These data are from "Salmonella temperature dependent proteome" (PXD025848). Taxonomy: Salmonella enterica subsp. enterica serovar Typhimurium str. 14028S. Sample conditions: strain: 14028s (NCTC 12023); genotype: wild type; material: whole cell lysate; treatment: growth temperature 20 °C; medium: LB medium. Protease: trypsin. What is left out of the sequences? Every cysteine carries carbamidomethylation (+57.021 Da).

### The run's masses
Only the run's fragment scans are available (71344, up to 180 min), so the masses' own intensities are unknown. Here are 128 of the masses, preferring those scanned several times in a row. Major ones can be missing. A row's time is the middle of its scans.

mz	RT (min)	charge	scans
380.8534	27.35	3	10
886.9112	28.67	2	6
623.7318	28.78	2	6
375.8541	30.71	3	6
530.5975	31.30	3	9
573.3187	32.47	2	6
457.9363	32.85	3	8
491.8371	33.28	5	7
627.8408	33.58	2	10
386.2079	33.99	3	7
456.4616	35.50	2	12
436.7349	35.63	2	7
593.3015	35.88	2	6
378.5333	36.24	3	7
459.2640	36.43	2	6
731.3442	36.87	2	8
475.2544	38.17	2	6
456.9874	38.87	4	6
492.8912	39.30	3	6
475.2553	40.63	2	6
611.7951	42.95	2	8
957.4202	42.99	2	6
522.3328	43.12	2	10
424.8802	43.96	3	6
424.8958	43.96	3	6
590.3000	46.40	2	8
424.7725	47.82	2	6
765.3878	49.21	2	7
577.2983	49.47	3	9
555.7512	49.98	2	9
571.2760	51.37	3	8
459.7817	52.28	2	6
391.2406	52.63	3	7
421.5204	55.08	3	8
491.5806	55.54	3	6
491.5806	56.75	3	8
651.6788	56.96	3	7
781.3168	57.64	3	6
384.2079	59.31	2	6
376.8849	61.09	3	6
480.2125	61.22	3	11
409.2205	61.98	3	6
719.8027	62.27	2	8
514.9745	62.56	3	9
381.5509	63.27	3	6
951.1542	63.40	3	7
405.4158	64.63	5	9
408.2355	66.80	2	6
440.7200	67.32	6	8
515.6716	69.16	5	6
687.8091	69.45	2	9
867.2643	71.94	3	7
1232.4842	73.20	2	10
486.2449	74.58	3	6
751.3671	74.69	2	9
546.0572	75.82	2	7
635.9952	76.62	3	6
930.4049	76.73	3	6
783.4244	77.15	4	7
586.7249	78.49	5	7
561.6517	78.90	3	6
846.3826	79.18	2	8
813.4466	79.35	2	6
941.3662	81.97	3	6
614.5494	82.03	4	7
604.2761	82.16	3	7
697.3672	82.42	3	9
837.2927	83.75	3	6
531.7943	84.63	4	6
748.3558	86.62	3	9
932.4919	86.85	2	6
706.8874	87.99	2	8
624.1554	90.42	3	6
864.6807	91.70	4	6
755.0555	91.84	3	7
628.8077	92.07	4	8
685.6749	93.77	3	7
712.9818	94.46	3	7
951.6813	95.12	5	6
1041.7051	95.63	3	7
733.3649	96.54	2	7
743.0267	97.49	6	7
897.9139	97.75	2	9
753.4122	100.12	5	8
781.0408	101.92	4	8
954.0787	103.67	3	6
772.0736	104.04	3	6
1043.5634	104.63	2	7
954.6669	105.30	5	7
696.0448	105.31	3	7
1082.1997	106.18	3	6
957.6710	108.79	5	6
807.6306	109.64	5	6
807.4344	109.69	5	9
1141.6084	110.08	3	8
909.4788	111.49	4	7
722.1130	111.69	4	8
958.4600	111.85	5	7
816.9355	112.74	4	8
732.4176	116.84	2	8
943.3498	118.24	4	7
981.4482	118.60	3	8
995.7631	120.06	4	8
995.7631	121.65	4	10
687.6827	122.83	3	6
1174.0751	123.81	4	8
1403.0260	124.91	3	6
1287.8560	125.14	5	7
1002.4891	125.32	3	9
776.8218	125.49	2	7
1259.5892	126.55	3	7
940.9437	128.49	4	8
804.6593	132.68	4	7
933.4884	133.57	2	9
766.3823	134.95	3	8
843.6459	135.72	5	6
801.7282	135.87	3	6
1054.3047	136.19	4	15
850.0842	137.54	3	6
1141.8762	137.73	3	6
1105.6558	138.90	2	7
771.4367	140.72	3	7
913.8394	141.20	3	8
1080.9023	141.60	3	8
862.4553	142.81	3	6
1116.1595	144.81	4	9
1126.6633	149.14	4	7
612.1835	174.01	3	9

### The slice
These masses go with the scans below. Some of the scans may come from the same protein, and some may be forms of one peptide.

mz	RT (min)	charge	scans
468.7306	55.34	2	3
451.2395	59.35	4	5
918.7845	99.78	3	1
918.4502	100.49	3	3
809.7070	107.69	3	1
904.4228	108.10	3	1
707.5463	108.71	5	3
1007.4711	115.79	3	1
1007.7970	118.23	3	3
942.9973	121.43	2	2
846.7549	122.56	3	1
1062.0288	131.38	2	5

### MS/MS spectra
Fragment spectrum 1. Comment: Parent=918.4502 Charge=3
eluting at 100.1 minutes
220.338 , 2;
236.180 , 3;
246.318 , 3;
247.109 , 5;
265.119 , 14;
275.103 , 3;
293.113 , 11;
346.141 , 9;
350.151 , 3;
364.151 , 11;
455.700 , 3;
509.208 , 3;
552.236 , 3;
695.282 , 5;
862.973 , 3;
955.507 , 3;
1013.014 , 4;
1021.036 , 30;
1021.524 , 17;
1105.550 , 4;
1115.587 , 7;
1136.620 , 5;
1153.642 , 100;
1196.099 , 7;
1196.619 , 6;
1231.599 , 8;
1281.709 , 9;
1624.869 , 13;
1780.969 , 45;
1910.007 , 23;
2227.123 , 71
Annotated peaks: 1153.642 y10 | 1281.709 y11 | 1624.869 y14 | 1780.969 y16 | 1910.007 y17 | 955.507 y17²⁺ | 1021.036 y18²⁺ | 2227.123 y19 | 293.113 b2 | 364.151 b3 | 1136.620 y10-NH3 | 1105.550 y19-NH3²⁺ | 275.103 b2-H2O | 346.141 b3-H2O | 509.208 b4-H2O | 695.282 b5-H2O | 265.119 a2 | 350.151 internal YW
Peptide call: EYAYWMEGVETLQPGQQNQRVVK (90%)
Protein: Periplasmic trehalase (treA, Q8ZP20)

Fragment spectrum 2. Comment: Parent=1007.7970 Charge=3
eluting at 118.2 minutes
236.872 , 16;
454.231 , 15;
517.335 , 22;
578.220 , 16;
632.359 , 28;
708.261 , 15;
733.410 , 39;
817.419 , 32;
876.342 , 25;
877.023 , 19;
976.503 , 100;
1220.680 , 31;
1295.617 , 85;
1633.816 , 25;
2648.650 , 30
Annotated peaks: 517.335 y5 | 632.359 y6 | 733.410 y7 | 976.503 y9 | 1295.617 y12 | 1633.816 y15 | 817.419 y15²⁺ | 454.231 internal PLQD
Peptide call: YDVSSTGTGGGGGEYPLQDGFGWTN[+0.9840]GVTLK (60%)
Protein: a variant or close relative of Periplasmic trehalase (treA, Q8ZP20), if the peptide is right

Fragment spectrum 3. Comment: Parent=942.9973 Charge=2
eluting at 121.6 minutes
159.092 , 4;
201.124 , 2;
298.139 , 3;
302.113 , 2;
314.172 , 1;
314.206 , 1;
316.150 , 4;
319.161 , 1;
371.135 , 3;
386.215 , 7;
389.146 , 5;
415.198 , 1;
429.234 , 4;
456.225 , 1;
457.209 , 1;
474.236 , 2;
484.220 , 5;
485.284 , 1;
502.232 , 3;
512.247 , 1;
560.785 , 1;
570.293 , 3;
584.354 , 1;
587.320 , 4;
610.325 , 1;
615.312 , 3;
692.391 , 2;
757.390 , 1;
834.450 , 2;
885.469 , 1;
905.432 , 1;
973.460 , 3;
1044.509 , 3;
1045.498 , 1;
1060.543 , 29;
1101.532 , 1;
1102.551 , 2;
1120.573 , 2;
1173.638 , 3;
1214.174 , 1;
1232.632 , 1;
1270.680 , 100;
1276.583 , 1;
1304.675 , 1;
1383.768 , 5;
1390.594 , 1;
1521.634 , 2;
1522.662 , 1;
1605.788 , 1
Annotated peaks: 386.215 y4 | 485.284 y5 | 584.354 y6 | 834.450 y8 | 1060.543 y10 | 1173.638 y11 | 587.320 y11²⁺ | 1270.680 y12 | 1383.768 y13 | 692.391 y13²⁺ | 302.113 b2 | 389.146 b3 | 502.232 b4 | 615.312 b5 | 371.135 b3-H2O | 484.220 b4-H2O | 1120.573 b10-H2O | 474.236 a4 | 201.124 internal SL | 298.139 internal DSL-H2O | 314.206 internal SLL | 316.150 internal DSL | 429.234 internal DSLL | 159.092 imm. W
Peptide call: WDSLLPLPESYVVPGGR (99%)
Protein: Periplasmic trehalase (treA, Q8ZP20)
Probably co-isolated: AAGYELGKDITLAMDCAASEFYKDGK, 3+, precursor 942.11. Ions: 319.161 y3 | 610.325 y5 | 757.390 y6 | 973.460 y8 | 1044.509 y9 | 1390.594 y12 | 1521.634 y13

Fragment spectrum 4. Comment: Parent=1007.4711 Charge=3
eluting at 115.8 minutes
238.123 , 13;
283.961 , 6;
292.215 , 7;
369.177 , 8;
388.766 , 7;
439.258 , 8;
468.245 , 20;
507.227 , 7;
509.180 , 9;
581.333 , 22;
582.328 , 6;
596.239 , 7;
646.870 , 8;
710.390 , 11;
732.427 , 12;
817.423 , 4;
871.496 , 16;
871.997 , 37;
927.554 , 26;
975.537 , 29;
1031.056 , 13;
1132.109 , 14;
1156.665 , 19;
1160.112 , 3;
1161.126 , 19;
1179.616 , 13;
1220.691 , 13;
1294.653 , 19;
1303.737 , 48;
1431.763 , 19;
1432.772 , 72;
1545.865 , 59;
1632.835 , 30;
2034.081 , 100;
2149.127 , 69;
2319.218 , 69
Annotated peaks: 732.427 y7 | 975.537 y9 | 1179.616 y11 | 1294.653 y12 | 1632.835 y15
Peptide call: YDVSSTGTGGGGGEYPLQDGFGWTNGVTLK (60%)
Protein: a variant or close relative of Periplasmic trehalase (treA, Q8ZP20), if the peptide is right
Probably co-isolated: VGDPVIEFDLPLLEEKAK, 2+, precursor 1006.55. Ions: 369.177 b4 | 468.245 b5 | 581.333 b6 | 927.554 y8

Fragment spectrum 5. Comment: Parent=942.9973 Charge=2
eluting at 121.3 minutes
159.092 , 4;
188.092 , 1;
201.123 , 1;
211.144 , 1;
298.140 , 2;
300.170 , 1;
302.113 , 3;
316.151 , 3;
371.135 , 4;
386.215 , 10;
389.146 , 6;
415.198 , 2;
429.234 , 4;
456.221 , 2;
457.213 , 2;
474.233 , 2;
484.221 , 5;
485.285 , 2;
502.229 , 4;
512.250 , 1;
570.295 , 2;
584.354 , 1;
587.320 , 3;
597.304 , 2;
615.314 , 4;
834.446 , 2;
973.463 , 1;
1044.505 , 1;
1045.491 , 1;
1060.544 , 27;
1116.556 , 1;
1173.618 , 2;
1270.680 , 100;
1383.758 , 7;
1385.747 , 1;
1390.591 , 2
Same precursor as scan 3 and at about the same time. Shared peaks include that scan's y5, y6, y8, y10, y11, y11²⁺, y12 and y13.
Annotated peaks: 386.215 y4 | 485.285 y5 | 584.354 y6 | 834.446 y8 | 1060.544 y10 | 1173.618 y11 | 587.320 y11²⁺ | 1270.680 y12 | 1383.758 y13 | 302.113 b2 | 389.146 b3 | 502.229 b4 | 615.314 b5 | 371.135 b3-H2O | 484.221 b4-H2O | 597.304 b5-H2O | 474.233 a4 | 201.123 internal SL | 211.144 internal LP | 298.140 internal DSL-H2O | 316.151 internal DSL | 429.234 internal DSLL | 159.092 imm. W
Peptide call: WDSLLPLPESYVVPGGR (99%)
Protein: Periplasmic trehalase (treA, Q8ZP20)

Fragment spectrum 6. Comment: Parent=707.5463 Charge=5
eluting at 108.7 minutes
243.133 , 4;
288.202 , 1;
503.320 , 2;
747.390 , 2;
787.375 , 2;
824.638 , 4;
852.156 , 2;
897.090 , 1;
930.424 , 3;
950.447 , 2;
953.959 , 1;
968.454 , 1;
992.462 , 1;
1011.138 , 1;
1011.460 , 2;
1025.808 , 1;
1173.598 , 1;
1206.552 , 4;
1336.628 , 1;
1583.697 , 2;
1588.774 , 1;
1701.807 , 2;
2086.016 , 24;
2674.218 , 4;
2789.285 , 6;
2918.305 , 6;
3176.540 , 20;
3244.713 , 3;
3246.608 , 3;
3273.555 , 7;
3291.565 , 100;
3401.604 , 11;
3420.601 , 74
Annotated peaks: 503.320 y5 | 747.390 y7 | 2086.016 y18 | 3176.540 y27 | 1588.774 y27²⁺ | 3291.565 y28 | 3420.601 y29 | 243.133 b2 | 968.454 b16²⁺ | 1011.138 b25³⁺ | 3273.555 y28-H2O | 1701.807 b14-H2O
Peptide call: LEDGSVLNRYWDDRDTPRPESWVEDIATAK (60%)
Protein: Periplasmic trehalase (treA, Q8ZP20), if the peptide is right

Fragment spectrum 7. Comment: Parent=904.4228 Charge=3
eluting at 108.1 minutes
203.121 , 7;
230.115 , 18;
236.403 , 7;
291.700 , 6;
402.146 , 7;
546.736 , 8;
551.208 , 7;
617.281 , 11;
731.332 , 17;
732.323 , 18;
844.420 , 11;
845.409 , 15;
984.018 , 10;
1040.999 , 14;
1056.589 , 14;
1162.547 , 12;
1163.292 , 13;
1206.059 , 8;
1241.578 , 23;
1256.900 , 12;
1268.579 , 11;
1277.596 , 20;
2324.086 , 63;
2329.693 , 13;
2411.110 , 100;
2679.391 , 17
Annotated peaks: 1056.589 y9 | 1040.999 y17²⁺ | 2324.086 y19 | 1162.547 y19²⁺ | 2411.110 y20 | 1206.059 y20²⁺ | 1241.578 y21²⁺ | 230.115 b3 | 1268.579 y22-NH3²⁺
Peptide call: SAAASGWDFSSRWMDNPQQLSTIR (60%)
Protein: Periplasmic trehalase (treA, Q8ZP20), if the peptide is right

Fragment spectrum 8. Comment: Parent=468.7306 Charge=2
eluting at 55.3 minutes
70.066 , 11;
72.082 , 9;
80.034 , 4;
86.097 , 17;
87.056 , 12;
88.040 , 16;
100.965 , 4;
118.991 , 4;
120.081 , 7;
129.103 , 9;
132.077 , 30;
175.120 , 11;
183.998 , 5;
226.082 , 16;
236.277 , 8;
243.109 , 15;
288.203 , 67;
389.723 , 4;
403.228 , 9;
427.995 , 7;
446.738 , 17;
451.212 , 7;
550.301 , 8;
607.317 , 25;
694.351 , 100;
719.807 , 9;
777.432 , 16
Annotated peaks: 175.120 y1 | 288.203 y2 | 403.228 y3 | 550.301 y4 | 607.317 y5 | 694.351 y6 | 243.109 b2 | 226.082 b2-NH3 | 87.056 a1 | 86.097 imm. L/I | 88.040 imm. D | 120.081 imm. F
Peptide call: NQSGFDLR (99%)
Protein: Periplasmic trehalase (treA, Q8ZP20)

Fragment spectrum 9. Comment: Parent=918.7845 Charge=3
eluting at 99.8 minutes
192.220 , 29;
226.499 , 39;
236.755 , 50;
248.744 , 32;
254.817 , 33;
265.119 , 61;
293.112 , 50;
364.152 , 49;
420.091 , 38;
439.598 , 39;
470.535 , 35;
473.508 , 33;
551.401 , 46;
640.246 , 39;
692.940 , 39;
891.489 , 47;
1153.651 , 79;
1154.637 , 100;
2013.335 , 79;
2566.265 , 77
Annotated peaks: 1153.651 y10 | 293.112 b2 | 364.152 b3 | 265.119 a2
Peptide call: EYAYWMEGVETLQPGQQNQRVVK isolated at M+1 (35%); alternatively EYAYWMEGVETLQPGQQN[+0.9840]QRVVK (10%)
Either deamidation, or the instrument picked a heavier isotope.
Protein: Periplasmic trehalase (treA, Q8ZP20), if the peptide is right

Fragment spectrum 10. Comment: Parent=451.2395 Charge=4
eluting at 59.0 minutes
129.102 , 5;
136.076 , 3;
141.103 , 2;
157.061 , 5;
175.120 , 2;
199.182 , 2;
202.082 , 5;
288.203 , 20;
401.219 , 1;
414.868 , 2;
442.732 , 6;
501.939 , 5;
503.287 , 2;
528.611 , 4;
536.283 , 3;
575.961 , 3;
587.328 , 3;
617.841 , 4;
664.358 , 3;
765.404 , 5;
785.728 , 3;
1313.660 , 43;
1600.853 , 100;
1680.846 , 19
Annotated peaks: 175.120 y1 | 288.203 y2 | 501.939 y12³⁺ | 1600.853 y13 | 202.082 b2 | 136.076 imm. Y
Peptide call: SNPNRPATEIYRDLR (90%)
Protein: Periplasmic trehalase (treA, Q8ZP20)

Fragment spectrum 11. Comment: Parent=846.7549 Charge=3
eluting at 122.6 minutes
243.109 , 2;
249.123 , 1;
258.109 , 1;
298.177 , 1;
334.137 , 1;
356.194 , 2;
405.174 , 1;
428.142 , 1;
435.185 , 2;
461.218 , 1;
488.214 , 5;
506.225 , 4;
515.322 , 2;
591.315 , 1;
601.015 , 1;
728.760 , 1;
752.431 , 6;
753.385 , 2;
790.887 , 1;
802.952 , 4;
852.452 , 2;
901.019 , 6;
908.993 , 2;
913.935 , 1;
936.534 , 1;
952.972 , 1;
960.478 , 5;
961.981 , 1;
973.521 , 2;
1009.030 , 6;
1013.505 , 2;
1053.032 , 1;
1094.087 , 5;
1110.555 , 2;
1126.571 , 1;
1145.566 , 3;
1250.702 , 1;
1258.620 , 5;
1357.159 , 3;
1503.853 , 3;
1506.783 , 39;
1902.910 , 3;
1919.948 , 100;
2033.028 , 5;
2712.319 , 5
Annotated peaks: 753.385 y5 | 1506.783 y12 | 1919.948 y16 | 960.478 y16²⁺ | 2033.028 y17 | 1145.566 y20²⁺ | 249.123 b2 | 435.185 b4 | 506.225 b5 | 1053.032 b19²⁺ | 461.218 y7-H2O²⁺ | 1902.910 y16-NH3 | 488.214 b5-H2O | 258.109 internal ADA | 334.137 internal FAD | 405.174 internal FADA
Peptide call: TFADAIPNSDPLMILADYRMQR (90%)
Protein: Periplasmic trehalase (treA, Q8ZP20)

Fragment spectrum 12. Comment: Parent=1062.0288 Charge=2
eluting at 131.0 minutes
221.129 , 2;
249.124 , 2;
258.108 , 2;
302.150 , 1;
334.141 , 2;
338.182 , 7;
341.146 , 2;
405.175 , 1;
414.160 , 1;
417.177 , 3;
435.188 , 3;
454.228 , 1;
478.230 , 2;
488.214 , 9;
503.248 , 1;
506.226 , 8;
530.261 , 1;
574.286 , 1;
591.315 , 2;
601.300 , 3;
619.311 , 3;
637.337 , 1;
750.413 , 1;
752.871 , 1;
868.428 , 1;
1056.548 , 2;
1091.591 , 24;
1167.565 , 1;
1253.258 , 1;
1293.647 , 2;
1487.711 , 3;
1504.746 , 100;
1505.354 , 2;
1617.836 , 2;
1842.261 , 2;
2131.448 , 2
Against scan 11, this peptide measures about 415.20 Da lighter. Shared peaks include scan 11's b2, b4 and b5. Moved by the same mass, divided by the ion's charge: scan 11's y5 to 338.182 (y2 here), y12 to 1091.591 (y9 here), y16 to 1504.746 (y13 here), y16²⁺ to 752.871 (y13²⁺ here), y17 to 1617.836 (y14 here).
Annotated peaks: 338.182 y2 | 637.337 y5 | 750.413 y6 | 1091.591 y9 | 1293.647 y11 | 1504.746 y13 | 752.871 y13²⁺ | 1617.836 y14 | 249.124 b2 | 435.188 b4 | 506.226 b5 | 619.311 b6 | 1487.711 y13-NH3 | 302.150 b3-H2O | 417.177 b4-H2O | 488.214 b5-H2O | 601.300 b6-H2O | 221.129 a2 | 478.230 a5 | 591.315 a6 | 258.108 internal ADA | 334.141 internal FAD | 405.175 internal FADA | 414.160 internal PNSD
Peptide call: TFADAIPNSDPLMILADYR (99%)
Protein: Periplasmic trehalase (treA, Q8ZP20)

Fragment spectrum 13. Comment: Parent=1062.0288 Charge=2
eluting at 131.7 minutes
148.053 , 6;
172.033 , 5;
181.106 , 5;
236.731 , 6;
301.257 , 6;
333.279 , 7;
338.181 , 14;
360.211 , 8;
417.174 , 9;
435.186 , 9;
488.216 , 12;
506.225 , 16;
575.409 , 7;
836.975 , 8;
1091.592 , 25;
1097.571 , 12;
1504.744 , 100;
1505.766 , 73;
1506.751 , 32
Same precursor as scan 12. Shared peaks include scan 12's b4, b5, y2, y9 and y13.
Annotated peaks: 338.181 y2 | 1091.592 y9 | 1504.744 y13 | 435.186 b4 | 506.225 b5 | 417.174 b4-H2O | 488.216 b5-H2O
Peptide call: TFADAIPNSDPLMILADYR (90%)
Protein: Periplasmic trehalase (treA, Q8ZP20)

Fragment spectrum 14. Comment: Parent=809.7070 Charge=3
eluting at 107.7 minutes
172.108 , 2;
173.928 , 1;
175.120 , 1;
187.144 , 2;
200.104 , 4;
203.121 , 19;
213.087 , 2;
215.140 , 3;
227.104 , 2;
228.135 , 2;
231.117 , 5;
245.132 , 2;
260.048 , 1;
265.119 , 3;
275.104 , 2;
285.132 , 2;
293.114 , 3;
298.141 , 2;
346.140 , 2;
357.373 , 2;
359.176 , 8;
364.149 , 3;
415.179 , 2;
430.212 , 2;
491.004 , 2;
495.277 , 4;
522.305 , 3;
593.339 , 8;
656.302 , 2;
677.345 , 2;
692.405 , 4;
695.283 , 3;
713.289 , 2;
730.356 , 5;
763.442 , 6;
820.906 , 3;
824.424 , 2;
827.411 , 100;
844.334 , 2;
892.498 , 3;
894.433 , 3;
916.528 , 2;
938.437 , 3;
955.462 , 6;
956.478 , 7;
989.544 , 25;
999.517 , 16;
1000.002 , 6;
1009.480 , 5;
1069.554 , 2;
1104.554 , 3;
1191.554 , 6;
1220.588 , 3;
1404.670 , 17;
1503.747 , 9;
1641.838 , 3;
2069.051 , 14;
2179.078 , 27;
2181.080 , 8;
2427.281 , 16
Compared with scan 1, this peptide measures about 326.23 Da lighter. The peaks in common include that scan's b2 and b3. Moved by the same mass: scan 1's y10 to 827.411 (y7 here), y11 to 955.462 (y8 here).
Annotated peaks: 175.120 y1 | 730.356 y6 | 827.411 y7 | 955.462 y8 | 293.114 b2 | 364.149 b3 | 713.289 b5 | 844.334 b6 | 656.302 y5-NH3 | 938.437 y8-NH3 | 275.104 b2-H2O | 346.140 b3-H2O | 695.283 b5-H2O | 265.119 a2 | 415.179 internal EGVE
Peptide call: EYAYWMEGVETLQPGQQNQR (90%)
Protein: Periplasmic trehalase (treA, Q8ZP20)
Probably co-isolated: MVQAPIFHVNADDPEAVAFVTR, 3+, precursor 809.74. Ions: 231.117 b2 | 359.176 b3 | 430.212 b4 | 522.305 y4 | 593.339 y5 | 692.405 y6 | 763.442 y7 | 989.544 y9 | 1404.670 y13 | 1503.747 y14 | 2069.051 y19

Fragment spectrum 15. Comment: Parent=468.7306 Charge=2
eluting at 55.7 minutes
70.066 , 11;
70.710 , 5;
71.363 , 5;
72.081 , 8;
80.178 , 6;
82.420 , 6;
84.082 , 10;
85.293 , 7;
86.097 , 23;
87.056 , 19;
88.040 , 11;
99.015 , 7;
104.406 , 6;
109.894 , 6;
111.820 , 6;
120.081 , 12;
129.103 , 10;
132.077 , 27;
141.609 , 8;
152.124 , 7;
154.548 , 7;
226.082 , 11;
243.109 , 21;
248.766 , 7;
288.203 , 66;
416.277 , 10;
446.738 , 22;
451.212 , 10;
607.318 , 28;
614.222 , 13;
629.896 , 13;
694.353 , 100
Same precursor as scan 8 and at about the same time. Shared peaks include scan 8's b2, y2, y5 and y6.
Annotated peaks: 288.203 y2 | 607.318 y5 | 694.353 y6 | 243.109 b2 | 226.082 b2-NH3 | 87.056 a1 | 86.097 imm. L/I | 88.040 imm. D | 120.081 imm. F
Peptide call: NQSGFDLR (90%)
Protein: Periplasmic trehalase (treA, Q8ZP20)

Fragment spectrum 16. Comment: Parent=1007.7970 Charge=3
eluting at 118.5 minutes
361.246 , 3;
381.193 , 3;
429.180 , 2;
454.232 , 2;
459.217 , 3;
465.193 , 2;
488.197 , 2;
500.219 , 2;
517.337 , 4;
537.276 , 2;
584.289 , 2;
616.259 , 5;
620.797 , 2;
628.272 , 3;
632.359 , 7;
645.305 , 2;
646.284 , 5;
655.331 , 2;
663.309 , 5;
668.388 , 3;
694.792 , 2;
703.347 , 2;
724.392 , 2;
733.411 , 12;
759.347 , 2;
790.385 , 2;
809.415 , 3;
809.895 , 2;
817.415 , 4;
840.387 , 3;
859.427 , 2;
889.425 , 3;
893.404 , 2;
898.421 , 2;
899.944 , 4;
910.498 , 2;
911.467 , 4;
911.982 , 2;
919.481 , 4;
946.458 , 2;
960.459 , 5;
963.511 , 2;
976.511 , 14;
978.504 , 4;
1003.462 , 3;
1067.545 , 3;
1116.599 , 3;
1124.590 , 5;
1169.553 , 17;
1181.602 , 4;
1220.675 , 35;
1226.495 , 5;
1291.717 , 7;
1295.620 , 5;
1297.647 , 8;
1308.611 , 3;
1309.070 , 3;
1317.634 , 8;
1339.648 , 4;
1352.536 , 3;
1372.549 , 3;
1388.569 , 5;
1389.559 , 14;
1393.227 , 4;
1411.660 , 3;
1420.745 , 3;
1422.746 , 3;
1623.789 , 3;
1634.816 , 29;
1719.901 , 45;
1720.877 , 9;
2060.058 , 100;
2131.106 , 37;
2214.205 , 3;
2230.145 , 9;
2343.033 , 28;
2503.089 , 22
Annotated peaks: 361.246 y3 | 517.337 y5 | 632.359 y6 | 733.411 y7 | 919.481 y8 | 976.511 y9 | 1295.620 y12 | 817.415 y15²⁺ | 465.193 b4 | 1388.569 b15 | 703.347 y13-H2O²⁺
Peptide call: YDVSSTGTGGGGGEYPLQDGFGWTN[+0.9840]GVTLK (85%)
Protein: a variant or close relative of Periplasmic trehalase (treA, Q8ZP20)

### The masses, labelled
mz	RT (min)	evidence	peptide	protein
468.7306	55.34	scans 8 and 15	NQSGFDLR	treA
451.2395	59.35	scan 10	SNPNRPATEIYRDLR	treA
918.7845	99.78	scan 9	EYAYWMEGVETLQPGQQNQRVVK isolated at M+1 (only a guess)	treA, if the peptide is right
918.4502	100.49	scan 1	EYAYWMEGVETLQPGQQNQRVVK	treA
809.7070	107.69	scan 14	EYAYWMEGVETLQPGQQNQR	treA
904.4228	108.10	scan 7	SAAASGWDFSSRWMDNPQQLSTIR (uncertain)	treA, if the peptide is right
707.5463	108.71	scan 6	LEDGSVLNRYWDDRDTPRPESWVEDIATAK (uncertain)	treA, if the peptide is right
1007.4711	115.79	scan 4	YDVSSTGTGGGGGEYPLQDGFGWTNGVTLK (uncertain)	a variant or close relative of treA, if the peptide is right
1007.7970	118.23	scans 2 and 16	YDVSSTGTGGGGGEYPLQDGFGWTN[+0.9840]GVTLK	a variant or close relative of treA
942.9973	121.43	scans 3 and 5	WDSLLPLPESYVVPGGR	treA
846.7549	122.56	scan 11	TFADAIPNSDPLMILADYRMQR	treA
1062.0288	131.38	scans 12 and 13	TFADAIPNSDPLMILADYR	treA

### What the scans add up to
- Scans 1, 3, 5, 8, 10, 11, 12, 13, 14, 15 and 16: 8 peptides of Periplasmic trehalase (treA, Q8ZP20) or of its close relatives. Scans 2, 4, 6, 7 and 9 may belong here too.